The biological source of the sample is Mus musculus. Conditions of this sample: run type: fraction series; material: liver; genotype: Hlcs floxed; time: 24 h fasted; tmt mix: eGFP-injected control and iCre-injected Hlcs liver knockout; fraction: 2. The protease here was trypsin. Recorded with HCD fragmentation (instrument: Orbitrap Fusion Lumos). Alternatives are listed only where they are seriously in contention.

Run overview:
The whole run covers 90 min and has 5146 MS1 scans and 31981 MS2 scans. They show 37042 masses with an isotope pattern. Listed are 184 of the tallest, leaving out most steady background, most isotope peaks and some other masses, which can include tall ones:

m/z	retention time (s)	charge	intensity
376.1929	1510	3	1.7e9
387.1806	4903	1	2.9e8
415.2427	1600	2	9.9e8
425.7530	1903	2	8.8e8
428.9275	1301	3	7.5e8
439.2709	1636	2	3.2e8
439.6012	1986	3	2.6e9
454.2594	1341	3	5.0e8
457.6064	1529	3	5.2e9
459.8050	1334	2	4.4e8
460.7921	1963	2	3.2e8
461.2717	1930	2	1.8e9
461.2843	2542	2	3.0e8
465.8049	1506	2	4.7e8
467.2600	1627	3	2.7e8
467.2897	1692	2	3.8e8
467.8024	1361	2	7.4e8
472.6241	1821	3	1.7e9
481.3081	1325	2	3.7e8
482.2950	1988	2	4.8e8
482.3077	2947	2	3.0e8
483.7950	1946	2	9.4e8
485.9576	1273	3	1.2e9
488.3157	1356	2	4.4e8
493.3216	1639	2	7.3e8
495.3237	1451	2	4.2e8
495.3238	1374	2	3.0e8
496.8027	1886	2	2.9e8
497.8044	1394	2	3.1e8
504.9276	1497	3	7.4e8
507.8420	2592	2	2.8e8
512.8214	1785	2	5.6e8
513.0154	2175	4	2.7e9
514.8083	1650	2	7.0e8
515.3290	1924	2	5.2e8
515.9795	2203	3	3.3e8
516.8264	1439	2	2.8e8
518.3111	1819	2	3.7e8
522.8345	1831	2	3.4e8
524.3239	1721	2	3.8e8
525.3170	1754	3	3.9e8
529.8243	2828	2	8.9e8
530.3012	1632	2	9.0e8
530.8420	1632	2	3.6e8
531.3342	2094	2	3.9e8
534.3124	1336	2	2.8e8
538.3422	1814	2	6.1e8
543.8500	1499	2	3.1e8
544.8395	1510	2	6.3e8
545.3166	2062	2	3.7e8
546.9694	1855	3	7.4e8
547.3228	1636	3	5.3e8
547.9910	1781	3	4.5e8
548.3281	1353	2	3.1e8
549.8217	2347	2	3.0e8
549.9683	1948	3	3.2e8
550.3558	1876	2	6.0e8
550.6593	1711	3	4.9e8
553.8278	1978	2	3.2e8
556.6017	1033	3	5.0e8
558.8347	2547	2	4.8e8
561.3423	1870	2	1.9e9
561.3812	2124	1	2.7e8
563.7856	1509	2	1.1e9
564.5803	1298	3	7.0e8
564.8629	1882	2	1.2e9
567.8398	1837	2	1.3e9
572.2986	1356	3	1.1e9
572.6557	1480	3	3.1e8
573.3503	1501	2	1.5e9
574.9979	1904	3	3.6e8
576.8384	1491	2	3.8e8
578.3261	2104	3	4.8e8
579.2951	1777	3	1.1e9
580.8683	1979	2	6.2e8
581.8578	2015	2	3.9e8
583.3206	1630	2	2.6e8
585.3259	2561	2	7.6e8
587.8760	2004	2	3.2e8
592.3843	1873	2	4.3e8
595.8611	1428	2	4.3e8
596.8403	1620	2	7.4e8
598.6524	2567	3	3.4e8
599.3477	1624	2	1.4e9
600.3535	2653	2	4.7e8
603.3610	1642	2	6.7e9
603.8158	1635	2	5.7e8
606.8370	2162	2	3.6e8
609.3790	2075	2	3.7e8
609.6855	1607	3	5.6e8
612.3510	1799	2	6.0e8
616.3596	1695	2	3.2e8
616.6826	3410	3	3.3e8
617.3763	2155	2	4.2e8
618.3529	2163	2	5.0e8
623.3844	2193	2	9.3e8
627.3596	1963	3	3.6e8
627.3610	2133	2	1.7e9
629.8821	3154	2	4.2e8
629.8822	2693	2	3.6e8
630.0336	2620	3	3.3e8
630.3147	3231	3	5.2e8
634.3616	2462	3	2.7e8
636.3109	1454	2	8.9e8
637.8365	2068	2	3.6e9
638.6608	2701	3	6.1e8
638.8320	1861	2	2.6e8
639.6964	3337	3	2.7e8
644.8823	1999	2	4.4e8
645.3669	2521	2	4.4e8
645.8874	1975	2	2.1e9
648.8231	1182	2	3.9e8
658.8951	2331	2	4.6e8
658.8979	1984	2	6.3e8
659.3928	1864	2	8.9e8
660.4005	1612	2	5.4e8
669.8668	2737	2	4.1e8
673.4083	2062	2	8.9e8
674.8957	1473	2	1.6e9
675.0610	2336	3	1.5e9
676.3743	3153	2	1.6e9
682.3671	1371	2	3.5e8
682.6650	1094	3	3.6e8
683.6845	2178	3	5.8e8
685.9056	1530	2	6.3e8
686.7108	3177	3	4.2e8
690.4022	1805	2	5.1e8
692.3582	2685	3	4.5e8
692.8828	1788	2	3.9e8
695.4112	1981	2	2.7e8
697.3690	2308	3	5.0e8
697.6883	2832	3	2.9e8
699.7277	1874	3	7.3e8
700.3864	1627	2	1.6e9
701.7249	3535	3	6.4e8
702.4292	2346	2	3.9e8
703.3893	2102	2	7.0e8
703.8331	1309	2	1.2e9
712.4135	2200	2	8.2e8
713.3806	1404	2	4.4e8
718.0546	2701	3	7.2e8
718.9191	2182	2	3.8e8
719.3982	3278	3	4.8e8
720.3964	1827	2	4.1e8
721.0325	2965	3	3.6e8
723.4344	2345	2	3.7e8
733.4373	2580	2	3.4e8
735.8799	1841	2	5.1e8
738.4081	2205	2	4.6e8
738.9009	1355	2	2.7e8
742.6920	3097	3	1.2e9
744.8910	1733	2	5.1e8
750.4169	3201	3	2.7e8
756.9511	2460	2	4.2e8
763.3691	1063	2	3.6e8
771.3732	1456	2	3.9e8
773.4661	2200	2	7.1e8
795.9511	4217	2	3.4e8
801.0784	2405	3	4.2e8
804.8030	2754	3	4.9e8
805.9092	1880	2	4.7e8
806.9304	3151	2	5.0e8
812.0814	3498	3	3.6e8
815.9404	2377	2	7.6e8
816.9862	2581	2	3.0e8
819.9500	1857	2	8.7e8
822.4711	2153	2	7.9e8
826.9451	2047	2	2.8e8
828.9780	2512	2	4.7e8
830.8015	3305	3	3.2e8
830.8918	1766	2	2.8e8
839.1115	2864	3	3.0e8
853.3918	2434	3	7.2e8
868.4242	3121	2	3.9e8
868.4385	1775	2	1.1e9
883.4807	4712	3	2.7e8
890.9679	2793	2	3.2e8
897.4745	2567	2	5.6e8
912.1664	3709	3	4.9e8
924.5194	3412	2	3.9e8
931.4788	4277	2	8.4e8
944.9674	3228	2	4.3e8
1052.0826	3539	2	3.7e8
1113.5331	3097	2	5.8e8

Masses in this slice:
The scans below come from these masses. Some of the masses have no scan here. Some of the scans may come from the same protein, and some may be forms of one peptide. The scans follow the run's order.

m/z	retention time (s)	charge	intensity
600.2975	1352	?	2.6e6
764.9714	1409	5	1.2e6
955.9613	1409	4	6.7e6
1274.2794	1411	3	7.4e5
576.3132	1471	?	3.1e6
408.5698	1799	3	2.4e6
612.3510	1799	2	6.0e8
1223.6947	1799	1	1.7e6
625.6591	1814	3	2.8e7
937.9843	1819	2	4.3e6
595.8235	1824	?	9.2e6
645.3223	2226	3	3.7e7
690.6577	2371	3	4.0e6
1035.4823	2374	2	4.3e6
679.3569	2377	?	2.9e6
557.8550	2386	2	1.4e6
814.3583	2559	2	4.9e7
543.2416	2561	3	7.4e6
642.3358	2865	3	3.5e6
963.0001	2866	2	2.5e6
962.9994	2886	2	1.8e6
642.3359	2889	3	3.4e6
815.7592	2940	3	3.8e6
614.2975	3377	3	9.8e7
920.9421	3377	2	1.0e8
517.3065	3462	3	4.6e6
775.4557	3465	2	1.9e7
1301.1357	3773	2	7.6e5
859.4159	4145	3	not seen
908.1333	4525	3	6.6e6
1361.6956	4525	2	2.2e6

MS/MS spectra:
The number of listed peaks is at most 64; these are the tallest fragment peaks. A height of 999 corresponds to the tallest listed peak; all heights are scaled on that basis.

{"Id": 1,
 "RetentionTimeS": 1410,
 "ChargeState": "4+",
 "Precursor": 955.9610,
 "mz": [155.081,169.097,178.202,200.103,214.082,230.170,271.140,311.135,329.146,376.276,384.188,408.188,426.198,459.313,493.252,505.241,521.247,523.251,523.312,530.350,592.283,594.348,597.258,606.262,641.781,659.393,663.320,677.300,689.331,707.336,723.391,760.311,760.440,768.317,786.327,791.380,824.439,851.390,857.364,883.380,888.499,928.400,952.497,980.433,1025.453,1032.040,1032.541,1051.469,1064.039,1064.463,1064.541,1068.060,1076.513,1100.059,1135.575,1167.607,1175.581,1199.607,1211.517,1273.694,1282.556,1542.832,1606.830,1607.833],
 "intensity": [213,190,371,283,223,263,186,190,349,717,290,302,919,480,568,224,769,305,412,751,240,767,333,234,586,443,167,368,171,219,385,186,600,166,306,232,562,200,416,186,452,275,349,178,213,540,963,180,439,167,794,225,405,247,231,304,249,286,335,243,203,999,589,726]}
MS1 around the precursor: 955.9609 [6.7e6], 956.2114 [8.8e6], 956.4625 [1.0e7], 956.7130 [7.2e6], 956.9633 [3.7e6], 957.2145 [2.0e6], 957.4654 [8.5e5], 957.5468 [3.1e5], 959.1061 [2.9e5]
Leading candidate: SSGPPPPSGSSGSEAAAGAAAPASQHPATGTGAVQTEAM[+15.9949]K[+229.1629] - fairly high, 90%
From: Caprin-1 (Caprin1, Q60865)
Ions assigned:
200.103 int AAG
214.082 b3-H2O
230.170 intact tag
271.140 int AAAG
311.135 b4-H2O
329.146 b4
376.276 y1
384.188 int PASQ
408.188 b5-H2O
426.198 b5
459.313 y2-CH4SO
505.241 b6-H2O
521.247 int PASQH
523.251 b6
523.312 y2
530.350 y3-CH4SO
594.348 y3
659.393 y4-CH4SO
689.331 b8-H2O
707.336 b8
723.391 y4
760.440 y5-CH4SO
824.439 y5
851.390 b10
888.499 y6-CH4SO
952.497 y6
1032.040 y19-CH4SO++
1032.541 y19-CH4SO++ 13C
1064.039 y19++
1064.463 b13-H2O
1064.541 y19++ 13C
1211.517 b14
1273.694 y11-CH4SO
1282.556 b15
1542.832 y14-CH4SO
1606.830 y14
1607.833 y14 13C

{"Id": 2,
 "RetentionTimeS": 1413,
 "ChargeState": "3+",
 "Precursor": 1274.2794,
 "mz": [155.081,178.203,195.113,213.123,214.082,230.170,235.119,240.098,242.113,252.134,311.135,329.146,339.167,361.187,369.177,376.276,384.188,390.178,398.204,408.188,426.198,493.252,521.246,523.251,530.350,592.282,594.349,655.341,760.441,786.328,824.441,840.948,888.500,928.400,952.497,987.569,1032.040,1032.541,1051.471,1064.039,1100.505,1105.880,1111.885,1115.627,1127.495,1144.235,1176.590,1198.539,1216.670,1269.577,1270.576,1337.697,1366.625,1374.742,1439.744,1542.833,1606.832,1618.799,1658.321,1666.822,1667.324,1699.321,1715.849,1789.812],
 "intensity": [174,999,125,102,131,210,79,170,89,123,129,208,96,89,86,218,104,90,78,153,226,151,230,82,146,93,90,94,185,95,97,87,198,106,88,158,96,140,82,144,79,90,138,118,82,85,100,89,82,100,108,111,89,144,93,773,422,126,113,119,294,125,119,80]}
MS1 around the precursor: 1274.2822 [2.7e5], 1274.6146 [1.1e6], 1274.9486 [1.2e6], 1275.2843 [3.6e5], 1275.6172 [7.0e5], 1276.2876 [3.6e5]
The same neutral mass as scan 1, in a different charge state and at about the same time. Recurring here: scan 1's b5, b6, y1, y3, y5, y6, y14 and y19++.
Leading candidate: SSGPPPPSGSSGSEAAAGAAAPASQHPATGTGAVQTEAM[+15.9949]K[+229.1629] - fairly high, 90%
From: Caprin-1 (Caprin1, Q60865)
Ions assigned:
214.082 b3-H2O
230.170 intact tag
242.113 int SGP
252.134 int GPP
311.135 b4-H2O
329.146 b4
339.167 int SGPP
376.276 y1
384.188 int PASQ
398.204 a5
408.188 b5-H2O
426.198 b5
521.246 int PASQH
523.251 b6
530.350 y3-CH4SO
594.349 y3
760.441 y5-CH4SO
824.441 y5
888.500 y6-CH4SO
952.497 y6
987.569 y7-CH4SO
1032.040 y19-CH4SO++
1032.541 y19-CH4SO++ 13C
1064.039 y19++
1115.627 y9-CH4SO
1216.670 y10-CH4SO
1337.697 y11
1374.742 y12-CH4SO
1542.833 y14-CH4SO
1606.832 y14

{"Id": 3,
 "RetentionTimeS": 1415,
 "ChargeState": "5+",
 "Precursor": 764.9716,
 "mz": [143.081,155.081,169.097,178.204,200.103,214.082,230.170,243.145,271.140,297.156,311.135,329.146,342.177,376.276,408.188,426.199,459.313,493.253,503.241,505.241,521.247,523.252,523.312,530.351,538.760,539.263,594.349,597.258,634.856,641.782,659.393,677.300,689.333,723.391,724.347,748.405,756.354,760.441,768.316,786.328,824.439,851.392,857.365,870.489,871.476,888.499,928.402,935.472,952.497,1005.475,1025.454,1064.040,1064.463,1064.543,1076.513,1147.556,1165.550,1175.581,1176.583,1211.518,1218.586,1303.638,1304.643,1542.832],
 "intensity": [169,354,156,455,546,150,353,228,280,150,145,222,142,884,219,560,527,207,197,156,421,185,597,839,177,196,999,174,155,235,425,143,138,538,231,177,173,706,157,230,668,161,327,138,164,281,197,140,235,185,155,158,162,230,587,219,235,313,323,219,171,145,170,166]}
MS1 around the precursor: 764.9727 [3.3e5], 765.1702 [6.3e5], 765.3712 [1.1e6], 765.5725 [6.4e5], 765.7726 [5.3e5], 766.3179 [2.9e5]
Same neutral mass as scan 2, in a different charge state and at about the same time. The peaks in common include that scan's b4, b5, b6, y1, y3, y5, y6 and y19++.
Leading candidate: SSGPPPPSGSSGSEAAAGAAAPASQHPATGTGAVQTEAM[+15.9949]K[+229.1629] - fairly high, 90%
From: Caprin-1 (Caprin1, Q60865)
Ions assigned:
200.103 int AAG
214.082 b3-H2O
230.170 intact tag
271.140 int AAAG
311.135 b4-H2O
329.146 b4
376.276 y1
408.188 b5-H2O
426.199 b5
459.313 y2-CH4SO
505.241 b6-H2O
521.247 int PASQH
523.252 b6
523.312 y2
530.351 y3-CH4SO
594.349 y3
659.393 y4-CH4SO
723.391 y4
760.441 y5-CH4SO
824.439 y5
851.392 b10
888.499 y6-CH4SO
935.472 y6-NH3
952.497 y6
1064.040 y19++
1064.463 b13-H2O
1064.543 y19++ 13C
1211.518 b14
1542.832 y14-CH4SO

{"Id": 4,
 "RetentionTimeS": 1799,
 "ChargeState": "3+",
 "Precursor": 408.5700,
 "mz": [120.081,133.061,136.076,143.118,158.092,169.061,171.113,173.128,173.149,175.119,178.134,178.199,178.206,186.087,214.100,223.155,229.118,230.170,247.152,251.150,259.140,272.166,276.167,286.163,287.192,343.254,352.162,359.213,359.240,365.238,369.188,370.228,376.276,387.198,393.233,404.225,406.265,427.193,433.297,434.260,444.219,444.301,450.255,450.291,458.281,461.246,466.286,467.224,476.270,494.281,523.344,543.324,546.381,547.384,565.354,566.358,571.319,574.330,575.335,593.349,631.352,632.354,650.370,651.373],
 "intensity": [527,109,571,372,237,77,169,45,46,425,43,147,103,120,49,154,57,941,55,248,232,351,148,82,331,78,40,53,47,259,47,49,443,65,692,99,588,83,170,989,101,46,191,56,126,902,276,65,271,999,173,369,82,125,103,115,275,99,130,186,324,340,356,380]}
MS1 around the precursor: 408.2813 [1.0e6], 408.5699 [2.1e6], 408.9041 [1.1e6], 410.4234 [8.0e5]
Leading candidate: [+229.1629]-YTVGLGQTR - high, 99%
From: Hydroxymethylglutaryl-CoA synthase, mitochondrial (Hmgcs2, P54869)
Ions assigned:
136.076 imm(Y)
143.118 int GL-CO
158.092 y1-NH3
171.113 int GL
175.119 y1
186.087 int GQ
230.170 intact tag
259.140 y2-NH3
276.167 y2
365.238 a1
387.198 y3-NH3
393.233 b1
404.225 y3
444.219 y4-NH3
461.246 y4
466.286 a2
476.270 b2-H2O
494.281 b2
565.354 a3
574.330 y5
575.335 b3-H2O
593.349 b3
631.352 y6
632.354 b4-H2O
650.370 b4

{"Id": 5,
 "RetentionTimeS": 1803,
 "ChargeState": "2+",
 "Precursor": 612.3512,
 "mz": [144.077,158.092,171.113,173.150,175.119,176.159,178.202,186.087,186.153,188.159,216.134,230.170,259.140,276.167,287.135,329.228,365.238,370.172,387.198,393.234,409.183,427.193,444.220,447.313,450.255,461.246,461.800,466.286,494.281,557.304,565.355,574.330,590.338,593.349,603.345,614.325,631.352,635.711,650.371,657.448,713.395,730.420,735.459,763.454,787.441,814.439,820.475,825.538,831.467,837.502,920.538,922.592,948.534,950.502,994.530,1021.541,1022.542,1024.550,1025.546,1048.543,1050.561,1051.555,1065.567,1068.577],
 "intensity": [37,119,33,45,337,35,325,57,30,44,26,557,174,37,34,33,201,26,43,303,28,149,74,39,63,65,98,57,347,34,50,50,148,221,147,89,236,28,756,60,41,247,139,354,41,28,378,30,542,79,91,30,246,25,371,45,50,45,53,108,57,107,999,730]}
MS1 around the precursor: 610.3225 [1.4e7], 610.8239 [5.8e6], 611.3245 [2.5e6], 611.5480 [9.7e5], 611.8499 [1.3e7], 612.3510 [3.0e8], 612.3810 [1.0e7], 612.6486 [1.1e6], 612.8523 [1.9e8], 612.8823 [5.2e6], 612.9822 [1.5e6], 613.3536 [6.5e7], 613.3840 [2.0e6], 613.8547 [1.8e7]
The same neutral mass as scan 4, in a different charge state and at about the same time. Shared peaks include that scan's b2, b3, b4, y1, y2, y4, y5 and y6.
Leading candidate: [+229.1629]-YTVGLGQTR - high, 99%
From: Hydroxymethylglutaryl-CoA synthase, mitochondrial (Hmgcs2, P54869)
Ions assigned:
158.092 y1-NH3
171.113 int GL
175.119 y1
186.087 int GQ
230.170 intact tag
259.140 y2-NH3
276.167 y2
287.135 int GQT
365.238 a1
387.198 y3-NH3
393.234 b1
444.220 y4-NH3
461.246 y4
466.286 a2
494.281 b2
557.304 y5-NH3
565.355 a3
574.330 y5
593.349 b3
603.345 precursor-H2O++
614.325 y6-NH3
631.352 y6
650.371 b4
713.395 y7-NH3
730.420 y7
735.459 a5
763.454 b5
814.439 y8-NH3
820.475 b6
831.467 y8
920.538 a7
948.534 b7

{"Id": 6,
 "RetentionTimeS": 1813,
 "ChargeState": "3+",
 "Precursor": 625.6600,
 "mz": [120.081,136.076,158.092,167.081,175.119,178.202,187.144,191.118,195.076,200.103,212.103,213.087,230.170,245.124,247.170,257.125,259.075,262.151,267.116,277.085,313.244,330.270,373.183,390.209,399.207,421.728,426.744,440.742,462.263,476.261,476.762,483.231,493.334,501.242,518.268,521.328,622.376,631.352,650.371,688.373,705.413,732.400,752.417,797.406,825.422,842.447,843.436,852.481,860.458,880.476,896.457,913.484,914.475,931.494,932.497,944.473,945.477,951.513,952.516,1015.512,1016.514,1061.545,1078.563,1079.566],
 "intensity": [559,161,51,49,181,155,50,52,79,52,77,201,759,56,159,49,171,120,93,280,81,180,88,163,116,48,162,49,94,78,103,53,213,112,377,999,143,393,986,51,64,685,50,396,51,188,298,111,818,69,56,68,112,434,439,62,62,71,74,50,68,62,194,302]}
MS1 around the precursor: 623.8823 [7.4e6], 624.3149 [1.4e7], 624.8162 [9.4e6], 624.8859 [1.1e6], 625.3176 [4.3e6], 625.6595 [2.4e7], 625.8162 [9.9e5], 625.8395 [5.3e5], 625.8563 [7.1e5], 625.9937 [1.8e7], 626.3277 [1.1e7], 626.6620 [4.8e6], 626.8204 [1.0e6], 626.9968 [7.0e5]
Leading candidate: K[+229.1629]YEM[+15.9949]FAQTLQQSR - fairly high, 90%; else [+229.1629]-KYEM[+15.9949]FAQTLQQSR - very low, 5%
From: Transitional endoplasmic reticulum ATPase (Vcp, Q01853)
Ions assigned under the best match:
120.081 imm(F)
136.076 imm(Y)
158.092 y1-NH3
175.119 y1
200.103 int AQ
230.170 intact tag
245.124 y2-NH3
257.125 int QQ
259.075 int EM[+15.9949]-H2O
262.151 y2
277.085 int EM[+15.9949]
330.270 a1
373.183 y3-NH3
390.209 y3
399.207 b4++
421.728 y7-H2O++
493.334 a2
501.242 y4-NH3
518.268 y4
521.328 b2
622.376 a3
631.352 y5
650.371 b3
732.400 y6
797.406 b4
842.447 y7-H2O
843.436 y7-NH3
860.458 y7
880.476 b5-CH4SO
913.484 y8-H2O
914.475 y8-NH3
931.494 y8
932.497 y8 13C
944.473 b5
945.477 b5 13C
951.513 b6-CH4SO
952.516 b6-CH4SO 13C
1015.512 b6
1061.545 y9-NH3
1078.563 y9
1079.566 b7-CH4SO

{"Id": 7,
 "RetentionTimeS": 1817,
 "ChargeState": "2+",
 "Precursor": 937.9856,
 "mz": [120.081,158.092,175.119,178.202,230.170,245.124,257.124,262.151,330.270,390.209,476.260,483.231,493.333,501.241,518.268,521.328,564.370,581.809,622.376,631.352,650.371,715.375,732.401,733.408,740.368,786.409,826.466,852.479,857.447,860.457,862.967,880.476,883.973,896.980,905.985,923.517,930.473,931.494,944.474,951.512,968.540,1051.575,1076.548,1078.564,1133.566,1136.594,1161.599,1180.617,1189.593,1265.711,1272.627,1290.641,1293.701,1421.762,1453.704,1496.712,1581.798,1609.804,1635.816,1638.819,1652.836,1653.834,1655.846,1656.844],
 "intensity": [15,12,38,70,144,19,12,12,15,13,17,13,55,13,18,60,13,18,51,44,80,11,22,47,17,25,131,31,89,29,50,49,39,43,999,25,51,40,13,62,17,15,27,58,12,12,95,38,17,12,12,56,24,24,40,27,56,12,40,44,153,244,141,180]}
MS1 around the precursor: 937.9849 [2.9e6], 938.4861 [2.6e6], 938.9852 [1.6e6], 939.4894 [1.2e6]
The same neutral mass as scan 6, at another charge and at about the same time. The peaks in common include scan 6's y2, y3, y4, y5, y6, y7, y8 and y9.
Leading candidate: K[+229.1629]YEM[+15.9949]FAQTLQQSR - low, 50%; else [+229.1629]-KYEM[+15.9949]FAQTLQQSR - low, 45%
From: Transitional endoplasmic reticulum ATPase (Vcp, Q01853)
Ions assigned under the best match:
120.081 imm(F)
158.092 y1-NH3
175.119 y1
230.170 intact tag
245.124 y2-NH3
262.151 y2
330.270 a1
390.209 y3
493.333 a2
501.241 y4-NH3
518.268 y4
521.328 b2
622.376 a3
631.352 y5
650.371 b3
715.375 y6-NH3
732.401 y6
733.408 b4-CH4SO
860.457 y7
880.476 b5-CH4SO
905.985 precursor-CH4SO++
931.494 y8
944.474 b5
951.512 b6-CH4SO
1078.564 y9
1161.599 y10-CH4SO
1180.617 b8-CH4SO
1290.641 y11-CH4SO
1293.701 b9-CH4SO
1421.762 b10-CH4SO
1453.704 y12-CH4SO

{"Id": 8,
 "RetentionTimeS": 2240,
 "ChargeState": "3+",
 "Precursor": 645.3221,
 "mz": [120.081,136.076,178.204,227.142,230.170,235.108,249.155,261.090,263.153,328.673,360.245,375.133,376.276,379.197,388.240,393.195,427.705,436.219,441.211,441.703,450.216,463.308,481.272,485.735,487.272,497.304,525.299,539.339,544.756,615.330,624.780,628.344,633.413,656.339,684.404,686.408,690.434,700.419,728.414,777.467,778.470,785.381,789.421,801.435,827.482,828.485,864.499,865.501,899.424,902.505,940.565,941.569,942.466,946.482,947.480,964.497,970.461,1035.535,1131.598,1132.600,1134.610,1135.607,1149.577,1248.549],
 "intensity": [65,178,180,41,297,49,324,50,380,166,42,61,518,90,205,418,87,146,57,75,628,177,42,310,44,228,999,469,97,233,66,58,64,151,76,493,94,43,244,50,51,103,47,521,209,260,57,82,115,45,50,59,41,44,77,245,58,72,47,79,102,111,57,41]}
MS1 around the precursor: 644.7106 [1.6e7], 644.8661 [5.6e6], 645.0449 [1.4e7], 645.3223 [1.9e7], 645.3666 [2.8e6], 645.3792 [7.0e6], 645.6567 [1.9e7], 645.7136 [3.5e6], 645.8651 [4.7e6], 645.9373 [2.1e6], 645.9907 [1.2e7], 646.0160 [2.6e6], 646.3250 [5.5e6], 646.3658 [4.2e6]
Leading candidate: [+229.1629]-GTHMENAYDFYK[+229.1629] - high, 99%
From: Hydroxymethylglutaryl-CoA synthase, mitochondrial (Hmgcs2, P54869)
Ions assigned:
120.081 imm(F)
136.076 imm(Y)
230.170 intact tag
235.108 int AY
261.090 int ME
263.153 b3++
328.673 b4++
360.245 a2
375.133 int MEN
376.276 y1
388.240 b2
393.195 b5++
441.211 b6-H2O++
441.703 b6-NH3++
450.216 b6++
485.735 b7++
497.304 a3
525.299 b3
539.339 y2
624.780 b9++
628.344 a4
656.339 b4
686.408 y3
785.381 b5
801.435 y4
899.424 b6
942.466 a7
946.482 y5-H2O
947.480 y5-NH3
964.497 y5
970.461 b7
1035.535 y6
1149.577 y7
1248.549 b9

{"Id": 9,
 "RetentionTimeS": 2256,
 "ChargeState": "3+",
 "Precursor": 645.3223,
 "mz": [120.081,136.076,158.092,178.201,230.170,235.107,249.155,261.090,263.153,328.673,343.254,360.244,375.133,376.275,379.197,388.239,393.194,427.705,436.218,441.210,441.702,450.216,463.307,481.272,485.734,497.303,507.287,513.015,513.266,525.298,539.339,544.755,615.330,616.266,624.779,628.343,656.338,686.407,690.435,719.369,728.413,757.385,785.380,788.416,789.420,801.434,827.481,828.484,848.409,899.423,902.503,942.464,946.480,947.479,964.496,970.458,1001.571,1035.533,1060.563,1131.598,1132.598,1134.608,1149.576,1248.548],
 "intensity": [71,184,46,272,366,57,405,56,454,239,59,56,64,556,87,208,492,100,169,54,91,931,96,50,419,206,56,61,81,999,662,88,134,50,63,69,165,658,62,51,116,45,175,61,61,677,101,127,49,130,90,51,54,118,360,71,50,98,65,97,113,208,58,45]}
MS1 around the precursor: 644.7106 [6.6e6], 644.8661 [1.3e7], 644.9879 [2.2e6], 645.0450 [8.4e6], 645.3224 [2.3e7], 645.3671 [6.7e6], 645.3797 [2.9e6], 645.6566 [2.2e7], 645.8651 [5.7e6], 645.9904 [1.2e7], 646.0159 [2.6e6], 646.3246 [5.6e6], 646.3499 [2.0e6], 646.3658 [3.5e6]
The same precursor as scan 8 and at about the same time. Recurring here: that scan's b9++, y1, y2, y3, y4, y5, y6 and y7.
Leading candidate: [+229.1629]-GTHMENAYDFYK[+229.1629] - high, 99%
From: Hydroxymethylglutaryl-CoA synthase, mitochondrial (Hmgcs2, P54869)
Ions assigned:
120.081 imm(F)
136.076 imm(Y)
230.170 intact tag
235.107 int AY
261.090 int ME
263.153 b3++
328.673 b4++
360.244 a2
375.133 int MEN
376.275 y1
388.239 b2
393.194 b5++
441.210 b6-H2O++
441.702 b6-NH3++
450.216 b6++
485.734 b7++
497.303 a3
507.287 b3-H2O
525.298 b3
539.339 y2
616.266 b9-NH3++
624.779 b9++
628.343 a4
656.338 b4
686.407 y3
757.385 a5
785.380 b5
801.434 y4
899.423 b6
942.464 a7
946.480 y5-H2O
947.479 y5-NH3
964.496 y5
970.458 b7
1035.533 y6
1149.576 y7
1248.548 b9

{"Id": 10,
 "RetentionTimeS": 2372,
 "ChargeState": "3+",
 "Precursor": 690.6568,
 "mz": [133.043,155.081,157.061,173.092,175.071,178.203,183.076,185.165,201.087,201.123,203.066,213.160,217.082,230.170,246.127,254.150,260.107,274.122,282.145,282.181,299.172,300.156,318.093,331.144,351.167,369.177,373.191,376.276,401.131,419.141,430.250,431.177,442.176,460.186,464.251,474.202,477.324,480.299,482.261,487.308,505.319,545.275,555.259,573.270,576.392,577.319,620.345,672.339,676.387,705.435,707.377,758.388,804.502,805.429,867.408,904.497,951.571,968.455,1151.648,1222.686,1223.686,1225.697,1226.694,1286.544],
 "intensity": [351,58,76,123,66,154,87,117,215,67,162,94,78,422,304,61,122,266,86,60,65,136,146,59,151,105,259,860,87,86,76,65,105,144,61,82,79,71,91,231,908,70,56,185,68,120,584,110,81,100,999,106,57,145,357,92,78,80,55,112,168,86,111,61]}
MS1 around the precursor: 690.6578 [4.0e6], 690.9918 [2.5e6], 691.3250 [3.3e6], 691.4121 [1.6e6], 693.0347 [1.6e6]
Leading candidate: EAVC[+57.0215]IVLSDDTC[+57.0215]SDEK[+229.1629] - high, 99%
From: Transitional endoplasmic reticulum ATPase (Vcp, Q01853)
Ions assigned:
133.043 imm(C(cam))
173.092 a2
175.071 int SD-CO
183.076 b2-H2O
185.165 int IV-CO
201.087 b2
201.123 int LS
203.066 int SD
213.160 int IV
217.082 int DT
230.170 intact tag
246.127 int C[+57.0215]I-CO
260.107 int VC[+57.0215]
274.122 int C[+57.0215]I
282.145 b3-H2O
300.156 b3
318.093 int SDD
331.144 int AVC[+57.0215]
373.191 int VC[+57.0215]I
376.276 y1
419.141 int SDDT
431.177 int LSDD
442.176 b4-H2O
460.186 b4
487.308 y2-H2O
505.319 y2
545.275 a5
555.259 b5-H2O
573.270 b5
620.345 y3
672.339 b6
707.377 y4
867.408 y5
968.455 y6

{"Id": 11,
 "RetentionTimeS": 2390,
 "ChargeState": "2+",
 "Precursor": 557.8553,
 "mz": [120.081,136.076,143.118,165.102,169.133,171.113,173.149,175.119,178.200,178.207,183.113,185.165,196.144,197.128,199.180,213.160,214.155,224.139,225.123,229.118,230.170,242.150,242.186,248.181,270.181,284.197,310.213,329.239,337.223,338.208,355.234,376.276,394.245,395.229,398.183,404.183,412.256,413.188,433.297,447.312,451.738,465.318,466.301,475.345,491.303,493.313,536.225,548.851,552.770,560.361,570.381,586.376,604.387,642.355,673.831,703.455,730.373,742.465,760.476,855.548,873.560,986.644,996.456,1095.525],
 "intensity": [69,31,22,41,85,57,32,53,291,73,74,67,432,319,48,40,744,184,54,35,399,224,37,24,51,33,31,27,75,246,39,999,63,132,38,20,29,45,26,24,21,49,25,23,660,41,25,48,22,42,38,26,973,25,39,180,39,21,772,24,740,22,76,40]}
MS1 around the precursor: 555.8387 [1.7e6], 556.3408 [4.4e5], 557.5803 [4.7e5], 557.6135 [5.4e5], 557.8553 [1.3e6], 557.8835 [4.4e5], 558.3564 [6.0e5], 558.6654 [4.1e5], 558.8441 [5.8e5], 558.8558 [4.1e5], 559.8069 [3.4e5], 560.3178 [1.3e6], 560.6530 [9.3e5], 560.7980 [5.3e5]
Leading candidate: QILGVIDK[+229.1629] - high, 99%
From: Caprin-1 (Caprin1, Q60865)
Ions assigned:
143.118 int LG-CO
171.113 int LG
185.165 int VI-CO
213.160 int VI
214.155 a2
224.139 b2-H2O
225.123 b2-NH3
229.118 int ID
230.170 intact tag
242.150 b2
270.181 int LGV
284.197 int ILG
337.223 b3-H2O
338.208 b3-NH3
355.234 b3
376.276 y1
394.245 b4-H2O
395.229 b4-NH3
412.256 b4
491.303 y2
493.313 b5-H2O
548.851 precursor-H2O++
586.376 y3-H2O
604.387 y3
703.455 y4
742.465 y5-H2O
760.476 y5
855.548 y6-H2O
873.560 y6
986.644 y7

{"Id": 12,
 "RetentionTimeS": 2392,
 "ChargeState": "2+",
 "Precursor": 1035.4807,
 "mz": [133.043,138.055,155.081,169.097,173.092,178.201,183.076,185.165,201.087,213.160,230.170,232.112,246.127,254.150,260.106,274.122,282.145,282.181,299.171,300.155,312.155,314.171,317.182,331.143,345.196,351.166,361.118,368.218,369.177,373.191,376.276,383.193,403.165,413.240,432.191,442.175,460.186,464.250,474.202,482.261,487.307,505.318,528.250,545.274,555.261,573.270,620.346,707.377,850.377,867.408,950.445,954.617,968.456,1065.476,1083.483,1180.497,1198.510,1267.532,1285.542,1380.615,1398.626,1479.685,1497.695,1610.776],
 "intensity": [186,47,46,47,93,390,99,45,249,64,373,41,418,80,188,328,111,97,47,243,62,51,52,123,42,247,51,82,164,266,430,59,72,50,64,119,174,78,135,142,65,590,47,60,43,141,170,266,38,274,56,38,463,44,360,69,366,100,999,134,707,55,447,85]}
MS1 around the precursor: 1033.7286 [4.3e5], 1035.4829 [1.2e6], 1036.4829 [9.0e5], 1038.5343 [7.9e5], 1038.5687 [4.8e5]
The same neutral mass as scan 10, in a different charge state and at about the same time. Shared peaks include scan 10's b4, b5, y1, y2, y3, y4, y5 and y6.
Leading candidate: EAVC[+57.0215]IVLSDDTC[+57.0215]SDEK[+229.1629] - high, 99%
From: Transitional endoplasmic reticulum ATPase (Vcp, Q01853)
Ions assigned:
133.043 imm(C(cam))
173.092 a2
183.076 b2-H2O
185.165 int IV-CO
201.087 b2
213.160 int IV
230.170 intact tag
232.112 int VC[+57.0215]-CO
246.127 int C[+57.0215]I-CO
260.106 int VC[+57.0215]
274.122 int C[+57.0215]I
282.145 b3-H2O
300.155 b3
331.143 int AVC[+57.0215]
373.191 int VC[+57.0215]I
376.276 y1
432.191 a4
442.175 b4-H2O
460.186 b4
487.307 y2-H2O
505.318 y2
545.274 a5
555.261 b5-H2O
573.270 b5
620.346 y3
707.377 y4
850.377 y5-NH3
867.408 y5
950.445 y6-H2O
968.456 y6
1065.476 y7-H2O
1083.483 y7
1180.497 y8-H2O
1198.510 y8
1267.532 y9-H2O
1285.542 y9
1380.615 y10-H2O
1398.626 y10
1479.685 y11-H2O
1497.695 y11
1610.776 y12

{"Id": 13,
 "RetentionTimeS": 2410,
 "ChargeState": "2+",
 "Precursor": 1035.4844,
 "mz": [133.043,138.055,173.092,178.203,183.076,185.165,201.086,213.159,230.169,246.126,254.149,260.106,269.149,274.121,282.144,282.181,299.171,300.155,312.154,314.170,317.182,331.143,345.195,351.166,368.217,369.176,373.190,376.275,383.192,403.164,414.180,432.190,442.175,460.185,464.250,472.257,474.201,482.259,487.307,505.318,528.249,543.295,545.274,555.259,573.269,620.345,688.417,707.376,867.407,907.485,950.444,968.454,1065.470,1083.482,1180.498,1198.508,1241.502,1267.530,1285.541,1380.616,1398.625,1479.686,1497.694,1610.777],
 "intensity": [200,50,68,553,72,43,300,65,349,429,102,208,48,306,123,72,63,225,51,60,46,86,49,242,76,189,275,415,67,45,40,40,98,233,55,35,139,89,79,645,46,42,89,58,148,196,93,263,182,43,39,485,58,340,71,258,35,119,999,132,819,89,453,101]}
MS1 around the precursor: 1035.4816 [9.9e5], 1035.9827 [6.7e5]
Same neutral mass as scan 10, at another charge. Shared peaks include scan 10's b4, b5, y1, y2, y3, y4, y5 and y6.
Leading candidate: EAVC[+57.0215]IVLSDDTC[+57.0215]SDEK[+229.1629] - high, 99%
From: Transitional endoplasmic reticulum ATPase (Vcp, Q01853)
Ions assigned:
133.043 imm(C(cam))
173.092 a2
183.076 b2-H2O
185.165 int IV-CO
201.086 b2
213.159 int IV
230.169 intact tag
246.126 int C[+57.0215]I-CO
260.106 int VC[+57.0215]
274.121 int C[+57.0215]I
282.144 b3-H2O
300.155 b3
331.143 int AVC[+57.0215]
373.190 int VC[+57.0215]I
376.275 y1
432.190 a4
442.175 b4-H2O
460.185 b4
472.257 int VC[+57.0215]IV
487.307 y2-H2O
505.318 y2
545.274 a5
555.259 b5-H2O
573.269 b5
620.345 y3
707.376 y4
867.407 y5
950.444 y6-H2O
968.454 y6
1065.470 y7-H2O
1083.482 y7
1180.498 y8-H2O
1198.508 y8
1267.530 y9-H2O
1285.541 y9
1380.616 y10-H2O
1398.625 y10
1479.686 y11-H2O
1497.694 y11
1610.777 y12

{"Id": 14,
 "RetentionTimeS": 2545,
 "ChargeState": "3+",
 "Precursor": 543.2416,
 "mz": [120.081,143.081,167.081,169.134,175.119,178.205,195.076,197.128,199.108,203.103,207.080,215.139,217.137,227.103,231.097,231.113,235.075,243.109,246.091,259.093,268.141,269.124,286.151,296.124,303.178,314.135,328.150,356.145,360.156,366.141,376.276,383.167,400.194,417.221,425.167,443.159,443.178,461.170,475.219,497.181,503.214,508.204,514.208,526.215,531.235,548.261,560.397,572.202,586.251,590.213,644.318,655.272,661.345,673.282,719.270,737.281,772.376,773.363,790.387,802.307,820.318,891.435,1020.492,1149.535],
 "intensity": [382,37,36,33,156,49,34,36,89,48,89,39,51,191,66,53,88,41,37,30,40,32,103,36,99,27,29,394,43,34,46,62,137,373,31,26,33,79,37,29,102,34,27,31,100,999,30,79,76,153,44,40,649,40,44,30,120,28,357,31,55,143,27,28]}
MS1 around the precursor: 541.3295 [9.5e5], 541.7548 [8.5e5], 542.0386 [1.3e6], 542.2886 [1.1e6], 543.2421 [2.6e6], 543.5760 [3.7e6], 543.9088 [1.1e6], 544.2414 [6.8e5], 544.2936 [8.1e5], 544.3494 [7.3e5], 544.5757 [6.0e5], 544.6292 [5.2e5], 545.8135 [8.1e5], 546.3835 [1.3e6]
Leading candidate: M[+15.9949]SPEEFTEIMNQR - high, 99%
From: Hydroxymethylglutaryl-CoA synthase, mitochondrial (Hmgcs2, P54869)
Ions assigned:
120.081 imm(F)
175.119 y1
199.108 int PE-CO
203.103 int TE-CO
207.080 a2
227.103 int PE
231.097 int TE
235.075 b2
243.109 int NQ
246.091 int MN
259.093 int EE
286.151 y2-NH3
296.124 int SPE-H2O
303.178 y2
314.135 int SPE
356.145 int PEE
400.194 y3-NH3
417.221 y3
443.159 b4-H2O
443.178 int SPEE
461.170 b4
475.219 int TEIM
503.214 int PEEF
526.215 b5-CH4SO
531.235 y4-NH3
548.261 y4
572.202 b5-H2O
590.213 b5
644.318 y5-NH3
661.345 y5
673.282 b6-CH4SO
719.270 b6-H2O
737.281 b6
772.376 y6-H2O
773.363 y6-NH3
790.387 y6
820.318 b7-H2O
891.435 y7
1020.492 y8-H2O
1149.535 y9-H2O

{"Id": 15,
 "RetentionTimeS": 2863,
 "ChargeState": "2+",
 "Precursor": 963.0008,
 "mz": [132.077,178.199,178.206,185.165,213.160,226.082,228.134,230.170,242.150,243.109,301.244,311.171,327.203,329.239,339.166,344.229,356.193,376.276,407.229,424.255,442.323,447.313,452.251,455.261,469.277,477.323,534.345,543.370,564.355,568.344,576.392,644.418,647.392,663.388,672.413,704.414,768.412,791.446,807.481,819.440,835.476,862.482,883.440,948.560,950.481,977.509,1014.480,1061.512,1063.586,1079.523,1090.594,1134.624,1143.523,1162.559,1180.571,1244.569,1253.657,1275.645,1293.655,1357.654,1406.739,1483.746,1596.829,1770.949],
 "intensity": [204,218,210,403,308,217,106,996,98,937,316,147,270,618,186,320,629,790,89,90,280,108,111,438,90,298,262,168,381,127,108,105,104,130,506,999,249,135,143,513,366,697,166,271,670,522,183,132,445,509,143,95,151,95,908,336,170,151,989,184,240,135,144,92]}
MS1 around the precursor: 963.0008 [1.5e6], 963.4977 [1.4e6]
Leading candidate: VINQILTEMDGM[+15.9949]STK[+229.1629] - high, 99%
From: Transitional endoplasmic reticulum ATPase (Vcp, Q01853)
Ions assigned:
185.165 a2
213.160 b2
230.170 intact tag
327.203 b3
356.193 int INQ
376.276 y1
455.261 b4
469.277 int INQI
477.323 y2
564.355 y3
568.344 b5
647.392 y4-CH4SO
704.414 y5-CH4SO
768.412 y5
819.440 y6-CH4SO
883.440 y6
950.481 y7-CH4SO
1014.480 y7
1079.523 y8-CH4SO
1143.523 y8
1180.571 y9-CH4SO
1244.569 y9
1293.655 y10-CH4SO
1357.654 y10
1406.739 y11-CH4SO

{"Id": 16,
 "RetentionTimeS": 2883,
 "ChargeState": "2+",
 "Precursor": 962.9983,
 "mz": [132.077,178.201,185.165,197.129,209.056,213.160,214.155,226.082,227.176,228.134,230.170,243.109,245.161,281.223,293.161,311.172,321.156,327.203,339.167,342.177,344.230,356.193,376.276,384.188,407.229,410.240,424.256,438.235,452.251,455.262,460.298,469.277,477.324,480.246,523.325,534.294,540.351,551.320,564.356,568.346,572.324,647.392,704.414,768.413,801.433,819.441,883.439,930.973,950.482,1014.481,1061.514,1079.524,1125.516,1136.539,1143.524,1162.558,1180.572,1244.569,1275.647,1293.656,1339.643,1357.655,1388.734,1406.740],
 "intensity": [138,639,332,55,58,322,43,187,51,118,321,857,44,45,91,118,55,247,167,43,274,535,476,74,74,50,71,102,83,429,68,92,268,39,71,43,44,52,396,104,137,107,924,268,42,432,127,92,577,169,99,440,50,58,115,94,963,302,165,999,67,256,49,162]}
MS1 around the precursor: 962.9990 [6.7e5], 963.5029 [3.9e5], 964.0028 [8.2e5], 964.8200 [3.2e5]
Same precursor as scan 15 and at about the same time. Recurring here: that scan's y2, y3, y5, y6, y7, y8, y9 and y10.
Leading candidate: VINQILTEMDGM[+15.9949]STK[+229.1629] - high, 99%
From: Transitional endoplasmic reticulum ATPase (Vcp, Q01853)
Ions assigned:
185.165 a2
213.160 b2
230.170 intact tag
327.203 b3
356.193 int INQ
376.276 y1
438.235 b4-NH3
455.262 b4
460.298 y2-NH3
469.277 int INQI
477.324 y2
540.351 a5
551.320 b5-NH3
564.356 y3
568.346 b5
647.392 y4-CH4SO
704.414 y5-CH4SO
768.413 y5
819.441 y6-CH4SO
883.439 y6
950.482 y7-CH4SO
1014.481 y7
1079.524 y8-CH4SO
1125.516 y8-H2O
1143.524 y8
1180.572 y9-CH4SO
1244.569 y9
1293.656 y10-CH4SO
1339.643 y10-H2O
1357.655 y10
1406.740 y11-CH4SO

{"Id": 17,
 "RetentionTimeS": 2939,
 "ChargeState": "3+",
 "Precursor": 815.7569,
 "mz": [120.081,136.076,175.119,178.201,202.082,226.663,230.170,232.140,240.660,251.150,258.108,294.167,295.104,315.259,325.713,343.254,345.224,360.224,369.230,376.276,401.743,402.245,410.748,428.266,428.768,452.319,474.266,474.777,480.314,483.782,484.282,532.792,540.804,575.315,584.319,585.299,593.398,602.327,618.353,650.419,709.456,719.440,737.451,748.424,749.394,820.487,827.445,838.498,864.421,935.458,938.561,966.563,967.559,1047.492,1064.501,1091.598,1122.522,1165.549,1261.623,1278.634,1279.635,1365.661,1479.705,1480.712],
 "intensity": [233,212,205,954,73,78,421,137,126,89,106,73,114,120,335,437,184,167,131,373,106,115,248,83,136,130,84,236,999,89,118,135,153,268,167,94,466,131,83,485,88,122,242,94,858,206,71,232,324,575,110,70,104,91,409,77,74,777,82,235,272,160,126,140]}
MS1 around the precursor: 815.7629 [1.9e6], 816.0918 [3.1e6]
Leading candidate: [+229.1629]-LHLGSTQNSLTEADFQELGR - high, 99%
From: Vacuolar protein sorting-associated protein 4B (Vps4b, P46467)
Ions assigned:
120.081 imm(F)
175.119 y1
202.082 int NS
230.170 intact tag
232.140 y2
240.660 b2++
251.150 int HL
258.108 int QE
315.259 a1
325.713 b4++
343.254 b1
345.224 y3
360.224 b5-H2O++
369.230 b5++
410.748 b6-H2O++
452.319 a2
474.266 y4
474.777 b7-H2O++
480.314 b2
483.782 b7++
540.804 b8++
575.315 b9-H2O++
584.319 b9++
585.299 y5-NH3
593.398 b3
602.327 y5
650.419 b4
709.456 a5
719.440 b5-H2O
737.451 b5
749.394 y6
820.487 b6-H2O
838.498 b6
864.421 y7
935.458 y8
938.561 a7
966.563 b7
1064.501 y9
1165.549 y10
1278.634 y11
1279.635 y11 13C
1365.661 y12
1479.705 y13
1480.712 y13 13C

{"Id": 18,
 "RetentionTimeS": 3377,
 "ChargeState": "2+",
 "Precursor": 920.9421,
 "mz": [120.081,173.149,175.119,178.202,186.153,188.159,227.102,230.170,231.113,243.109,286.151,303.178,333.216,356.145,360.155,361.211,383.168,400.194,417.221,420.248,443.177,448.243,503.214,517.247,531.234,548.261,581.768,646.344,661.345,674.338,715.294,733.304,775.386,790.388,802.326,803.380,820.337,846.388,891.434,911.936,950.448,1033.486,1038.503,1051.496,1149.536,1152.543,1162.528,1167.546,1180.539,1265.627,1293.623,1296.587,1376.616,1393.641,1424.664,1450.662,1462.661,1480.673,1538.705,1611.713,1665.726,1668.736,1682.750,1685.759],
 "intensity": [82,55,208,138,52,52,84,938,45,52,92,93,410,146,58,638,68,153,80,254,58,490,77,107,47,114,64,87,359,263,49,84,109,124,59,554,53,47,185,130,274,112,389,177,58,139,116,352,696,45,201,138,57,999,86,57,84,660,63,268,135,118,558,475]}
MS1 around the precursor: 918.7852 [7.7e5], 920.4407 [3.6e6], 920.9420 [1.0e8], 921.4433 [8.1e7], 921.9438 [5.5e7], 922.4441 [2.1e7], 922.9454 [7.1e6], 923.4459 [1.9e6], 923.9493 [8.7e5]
Relative to scan 14, the neutral mass is about 213.17 Da heavier. The peaks in common include that scan's y1, y2, y3, y4, y5, y6 and y7. Moved by the same mass: that scan's b2 to 448.243, b4 to 674.338, b5 to 803.380, b6 to 950.448.
Leading candidate: [+229.1629]-MSPEEFTEIMNQR - high, 99%
From: Hydroxymethylglutaryl-CoA synthase, mitochondrial (Hmgcs2, P54869)
Ions assigned:
120.081 imm(F)
175.119 y1
227.102 int PE
230.170 intact tag
243.109 int NQ
286.151 y2-NH3
303.178 y2
333.216 a1
356.145 int PEE
361.211 b1
400.194 y3-NH3
417.221 y3
420.248 a2
443.177 int SPEE
448.243 b2
503.214 int PEEF
531.234 y4-NH3
548.261 y4
646.344 a4
661.345 y5
674.338 b4
733.304 int PEEFTE
775.386 a5
790.388 y6
803.380 b5
891.434 y7
911.936 precursor-H2O++
950.448 b6
1033.486 b7-H2O
1038.503 y8
1051.496 b7
1149.536 y9-H2O
1152.543 a8
1162.528 b8-H2O
1167.546 y9
1180.539 b8
1265.627 a9
1293.623 b9
1296.587 y10
1376.616 y11-NH3
1393.641 y11
1424.664 b10
1462.661 y12-H2O
1480.673 y12
1538.705 b11

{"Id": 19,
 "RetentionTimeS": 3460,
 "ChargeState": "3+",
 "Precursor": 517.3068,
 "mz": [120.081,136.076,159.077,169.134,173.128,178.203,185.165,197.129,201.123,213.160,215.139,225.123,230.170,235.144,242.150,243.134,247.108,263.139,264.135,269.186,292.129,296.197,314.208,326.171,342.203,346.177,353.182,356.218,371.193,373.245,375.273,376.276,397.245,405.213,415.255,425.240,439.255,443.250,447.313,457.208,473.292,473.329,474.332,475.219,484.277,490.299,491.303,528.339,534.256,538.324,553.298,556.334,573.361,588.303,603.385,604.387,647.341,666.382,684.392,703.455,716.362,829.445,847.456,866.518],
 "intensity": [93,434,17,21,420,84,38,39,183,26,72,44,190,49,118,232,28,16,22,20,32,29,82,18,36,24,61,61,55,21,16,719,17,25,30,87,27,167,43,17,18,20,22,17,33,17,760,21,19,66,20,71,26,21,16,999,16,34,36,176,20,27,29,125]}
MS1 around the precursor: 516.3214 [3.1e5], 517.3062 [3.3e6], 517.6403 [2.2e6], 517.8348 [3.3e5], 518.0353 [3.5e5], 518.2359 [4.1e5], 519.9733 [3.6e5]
Leading candidate: TVLELQYVLDK[+229.1629] - high, 99%
From: Caprin-1 (Caprin1, Q60865)
Ions assigned:
136.076 imm(Y)
173.128 a2
185.165 int VL-CO
201.123 b2
213.160 int VL
215.139 int LE-CO
225.123 int LE-H2O
230.170 intact tag
235.144 int YV-CO
242.150 int LQ
243.134 int LE
263.139 int YV
264.135 int QY-CO
292.129 int QY
296.197 b3-H2O
314.208 b3
342.203 int VLE
353.182 int ELQ-H2O
356.218 int LEL
371.193 int ELQ
376.276 y1
405.213 int LQY
415.255 a4
425.240 b4-H2O
443.250 b4
473.292 y2-H2O
484.277 int LELQ
491.303 y2
528.339 a5
534.256 int ELQY
538.324 b5-H2O
556.334 b5
604.387 y3
666.382 b6-H2O
684.392 b6
703.455 y4
829.445 b7-H2O
847.456 b7
866.518 y5

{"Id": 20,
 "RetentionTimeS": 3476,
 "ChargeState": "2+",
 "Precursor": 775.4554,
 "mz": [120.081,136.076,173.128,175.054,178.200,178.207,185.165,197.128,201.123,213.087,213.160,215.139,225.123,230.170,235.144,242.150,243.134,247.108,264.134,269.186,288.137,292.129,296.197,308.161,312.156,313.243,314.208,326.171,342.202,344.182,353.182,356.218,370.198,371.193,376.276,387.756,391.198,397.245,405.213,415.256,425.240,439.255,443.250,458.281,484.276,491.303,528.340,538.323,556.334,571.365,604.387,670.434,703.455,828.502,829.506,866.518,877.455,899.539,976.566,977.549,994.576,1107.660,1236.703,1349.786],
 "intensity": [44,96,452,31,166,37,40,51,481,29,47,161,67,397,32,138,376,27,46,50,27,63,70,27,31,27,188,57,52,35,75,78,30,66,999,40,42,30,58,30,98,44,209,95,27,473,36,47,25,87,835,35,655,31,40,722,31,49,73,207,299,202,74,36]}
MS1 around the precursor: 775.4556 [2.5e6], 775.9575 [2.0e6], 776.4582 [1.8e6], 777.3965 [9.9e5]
The same neutral mass as scan 19, at another charge and at about the same time. Recurring here: scan 19's b3, b4, b5, y1, y2, y3, y4 and y5.
Leading candidate: TVLELQYVLDK[+229.1629] - high, 99%
From: Caprin-1 (Caprin1, Q60865)
Ions assigned:
136.076 imm(Y)
173.128 a2
185.165 int VL-CO
201.123 b2
213.160 int VL
215.139 int LE-CO
225.123 int LE-H2O
230.170 intact tag
242.150 int LQ
243.134 int LE
264.134 int QY-CO
292.129 int QY
296.197 b3-H2O
314.208 b3
342.202 int VLE
353.182 int ELQ-H2O
356.218 int LEL
371.193 int ELQ
376.276 y1
391.198 int QYV
405.213 int LQY
415.256 a4
425.240 b4-H2O
443.250 b4
484.276 int LELQ
491.303 y2
528.340 a5
538.323 b5-H2O
556.334 b5
604.387 y3
703.455 y4
866.518 y5
976.566 y6-H2O
977.549 y6-NH3
994.576 y6
1107.660 y7
1236.703 y8
1349.786 y9

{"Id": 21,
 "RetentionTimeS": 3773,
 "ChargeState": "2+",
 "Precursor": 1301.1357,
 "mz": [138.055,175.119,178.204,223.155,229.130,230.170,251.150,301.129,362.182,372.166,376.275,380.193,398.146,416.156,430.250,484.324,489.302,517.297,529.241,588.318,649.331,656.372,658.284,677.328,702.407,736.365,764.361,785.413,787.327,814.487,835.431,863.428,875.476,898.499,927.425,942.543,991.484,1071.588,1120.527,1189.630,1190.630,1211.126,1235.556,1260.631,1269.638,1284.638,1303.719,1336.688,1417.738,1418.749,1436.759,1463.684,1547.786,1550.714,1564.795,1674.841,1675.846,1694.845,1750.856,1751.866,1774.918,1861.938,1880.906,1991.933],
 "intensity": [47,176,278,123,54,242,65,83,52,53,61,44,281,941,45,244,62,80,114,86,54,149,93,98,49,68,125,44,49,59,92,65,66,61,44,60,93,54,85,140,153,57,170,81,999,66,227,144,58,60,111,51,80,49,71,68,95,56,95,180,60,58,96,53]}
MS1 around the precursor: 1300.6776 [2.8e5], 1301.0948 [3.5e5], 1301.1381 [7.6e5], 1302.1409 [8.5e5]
Leading candidate: [+229.1629]-M[+15.9949]GFC[+57.0215]SVQEDINSLC[+57.0215]LTVVQR - fairly high, 90%
From: Hydroxymethylglutaryl-CoA synthase, mitochondrial (Hmgcs2, P54869)
Ions assigned:
175.119 y1
230.170 intact tag
517.297 b3-CH4SO
677.328 b4-CH4SO
764.361 b5-CH4SO
863.428 b6-CH4SO
875.476 y7
927.425 b6
991.484 b7-CH4SO
1120.527 b8-CH4SO
1189.630 y10
1190.630 y10 13C
1235.556 b9-CH4SO
1417.738 y12
1418.749 y12 13C
1674.841 y14
1675.846 y14 13C

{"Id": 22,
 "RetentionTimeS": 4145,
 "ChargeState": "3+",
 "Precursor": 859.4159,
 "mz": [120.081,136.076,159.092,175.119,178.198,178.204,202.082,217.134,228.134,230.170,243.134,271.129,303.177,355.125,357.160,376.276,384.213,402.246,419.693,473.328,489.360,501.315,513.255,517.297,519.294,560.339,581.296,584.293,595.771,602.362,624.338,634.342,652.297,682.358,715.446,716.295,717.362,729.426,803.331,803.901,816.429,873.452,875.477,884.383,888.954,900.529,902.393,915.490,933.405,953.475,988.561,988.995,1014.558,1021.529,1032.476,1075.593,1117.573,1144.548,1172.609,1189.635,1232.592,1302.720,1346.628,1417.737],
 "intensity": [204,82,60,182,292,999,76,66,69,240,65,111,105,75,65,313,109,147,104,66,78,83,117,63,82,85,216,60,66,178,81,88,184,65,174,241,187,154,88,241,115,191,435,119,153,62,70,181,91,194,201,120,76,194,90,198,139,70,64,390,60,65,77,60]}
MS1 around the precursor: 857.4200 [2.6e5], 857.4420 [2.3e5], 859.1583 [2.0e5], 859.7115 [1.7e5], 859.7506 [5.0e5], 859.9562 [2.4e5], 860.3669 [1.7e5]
Compared with scan 21, the neutral mass is about 25.03 Da lighter. Recurring here: scan 21's y1, y7, y10 and y12. Shifted by that mass: scan 21's b6 to 902.393.
Leading candidate: [+229.1629]-MGFC[+47.9847]SVQEDINSLC[+57.0215]LTVVQR - fairly high, 85%; else none of these - very low, 15%
From: Hydroxymethylglutaryl-CoA synthase, mitochondrial (Hmgcs2, P54869)
Ions assigned:
120.081 imm(F)
175.119 y1
230.170 intact tag
303.177 y2
402.246 y3
501.315 y4
602.362 y5
715.446 y6
716.295 b4
803.331 b5
875.477 y7
884.383 b6-H2O
902.393 b6
988.561 y8
1075.593 y9
1172.609 y10-NH3
1189.635 y10
1302.720 y11
1417.737 y12

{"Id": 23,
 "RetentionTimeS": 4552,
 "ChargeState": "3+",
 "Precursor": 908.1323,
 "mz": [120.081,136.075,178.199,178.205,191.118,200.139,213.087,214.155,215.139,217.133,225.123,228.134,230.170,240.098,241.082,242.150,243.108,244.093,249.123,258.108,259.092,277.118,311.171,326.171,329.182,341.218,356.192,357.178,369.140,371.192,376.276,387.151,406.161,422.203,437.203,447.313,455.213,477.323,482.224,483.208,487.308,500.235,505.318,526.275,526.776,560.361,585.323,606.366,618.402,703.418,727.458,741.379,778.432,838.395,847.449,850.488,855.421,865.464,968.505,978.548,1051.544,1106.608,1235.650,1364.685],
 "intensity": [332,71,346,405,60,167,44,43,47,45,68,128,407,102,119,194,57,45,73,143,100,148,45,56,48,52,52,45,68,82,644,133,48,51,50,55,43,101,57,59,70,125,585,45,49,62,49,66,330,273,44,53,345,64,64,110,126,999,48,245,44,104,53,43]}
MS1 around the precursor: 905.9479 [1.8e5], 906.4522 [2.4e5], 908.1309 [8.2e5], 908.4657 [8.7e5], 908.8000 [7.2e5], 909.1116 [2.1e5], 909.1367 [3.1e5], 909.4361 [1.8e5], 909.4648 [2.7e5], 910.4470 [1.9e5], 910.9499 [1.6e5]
Leading candidate: LQEEIQNITAAFEEQISC[+57.0215]LEK[+229.1629] - high, 99%
From: GRIP and coiled-coil domain-containing protein 2 (Gcc2, Q8CHG3)
Ions assigned:
120.081 imm(F)
200.139 int NI-CO
214.155 a2
215.139 int IT
225.123 b2-NH3
228.134 int NI
230.170 intact tag
240.098 int QE-H2O
241.082 int EE-H2O
242.150 b2
243.108 int QN
249.123 int FE-CO
258.108 int QE
259.092 int EE
277.118 int FE
311.171 int NIT-H2O
329.182 int NIT
356.192 int IQN
369.140 int QEE-H2O
371.192 b3
376.276 y1
387.151 int QEE
406.161 int FEE
482.224 b4-H2O
483.208 b4-NH3
487.308 y2-H2O
500.235 b4
505.318 y2
618.402 y3
741.379 b6
778.432 y4
838.395 b7-NH3
847.449 y5-H2O
855.421 b7
865.464 y5
968.505 b8
978.548 y6
1051.544 b9-H2O
1106.608 y7
1235.650 y8
1364.685 y9

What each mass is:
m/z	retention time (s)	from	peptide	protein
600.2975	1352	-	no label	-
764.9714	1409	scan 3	SSGPPPPSGSSGSEAAAGAAAPASQHPATGTGAVQTEAM[+15.9949]K[+229.1629]	Caprin1
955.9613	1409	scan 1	SSGPPPPSGSSGSEAAAGAAAPASQHPATGTGAVQTEAM[+15.9949]K[+229.1629]	Caprin1
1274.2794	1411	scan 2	SSGPPPPSGSSGSEAAAGAAAPASQHPATGTGAVQTEAM[+15.9949]K[+229.1629]	Caprin1
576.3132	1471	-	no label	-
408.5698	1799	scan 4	[+229.1629]-YTVGLGQTR	Hmgcs2
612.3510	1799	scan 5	[+229.1629]-YTVGLGQTR	Hmgcs2
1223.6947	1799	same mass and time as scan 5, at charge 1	[+229.1629]-YTVGLGQTR	Hmgcs2
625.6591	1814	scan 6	K[+229.1629]YEM[+15.9949]FAQTLQQSR (site uncertain)	Vcp
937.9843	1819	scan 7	K[+229.1629]YEM[+15.9949]FAQTLQQSR (site uncertain)	Vcp
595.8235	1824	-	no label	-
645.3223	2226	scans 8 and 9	[+229.1629]-GTHMENAYDFYK[+229.1629]	Hmgcs2
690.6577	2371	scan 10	EAVC[+57.0215]IVLSDDTC[+57.0215]SDEK[+229.1629]	Vcp
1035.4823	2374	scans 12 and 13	EAVC[+57.0215]IVLSDDTC[+57.0215]SDEK[+229.1629]	Vcp
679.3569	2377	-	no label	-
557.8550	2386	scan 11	QILGVIDK[+229.1629]	Caprin1
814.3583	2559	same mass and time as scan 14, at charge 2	M[+15.9949]SPEEFTEIMNQR	Hmgcs2
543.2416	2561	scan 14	M[+15.9949]SPEEFTEIMNQR	Hmgcs2
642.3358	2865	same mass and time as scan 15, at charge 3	VINQILTEMDGM[+15.9949]STK[+229.1629]	Vcp
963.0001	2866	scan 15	VINQILTEMDGM[+15.9949]STK[+229.1629]	Vcp
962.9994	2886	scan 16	VINQILTEMDGM[+15.9949]STK[+229.1629]	Vcp
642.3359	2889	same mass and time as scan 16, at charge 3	VINQILTEMDGM[+15.9949]STK[+229.1629]	Vcp
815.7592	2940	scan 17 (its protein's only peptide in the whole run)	[+229.1629]-LHLGSTQNSLTEADFQELGR	Vps4b (rests on one peptide)
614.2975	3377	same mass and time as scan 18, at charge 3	[+229.1629]-MSPEEFTEIMNQR	Hmgcs2
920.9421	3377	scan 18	[+229.1629]-MSPEEFTEIMNQR	Hmgcs2
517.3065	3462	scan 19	TVLELQYVLDK[+229.1629]	Caprin1
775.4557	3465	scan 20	TVLELQYVLDK[+229.1629]	Caprin1
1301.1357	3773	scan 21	[+229.1629]-M[+15.9949]GFC[+57.0215]SVQEDINSLC[+57.0215]LTVVQR	Hmgcs2
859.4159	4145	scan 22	[+229.1629]-MGFC[+47.9847]SVQEDINSLC[+57.0215]LTVVQR	Hmgcs2
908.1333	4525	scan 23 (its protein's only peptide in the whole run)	LQEEIQNITAAFEEQISC[+57.0215]LEK[+229.1629]	Gcc2 (rests on one peptide)
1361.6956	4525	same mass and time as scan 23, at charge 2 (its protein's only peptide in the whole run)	LQEEIQNITAAFEEQISC[+57.0215]LEK[+229.1629]	Gcc2 (rests on one peptide)

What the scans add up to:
- Scans 1, 2, 3, 11, 19 and 20: 3 peptides of Caprin-1 (Caprin1, Q60865). These scans cover residues 14-61 and 146-156 of its 707 residues.
- Scans 4, 5, 8, 9, 14, 18, 21 and 22: 4 peptides of Hydroxymethylglutaryl-CoA synthase, mitochondrial (Hmgcs2, P54869). These scans cover residues 84-112, 232-243 and 455-467 of its 508 residues.
- Scans 6, 7, 10, 12, 13, 15 and 16: 3 peptides of Transitional endoplasmic reticulum ATPase (Vcp, Q01853). These scans cover residues 66-81, 600-614 and 754-766 of its 806 residues.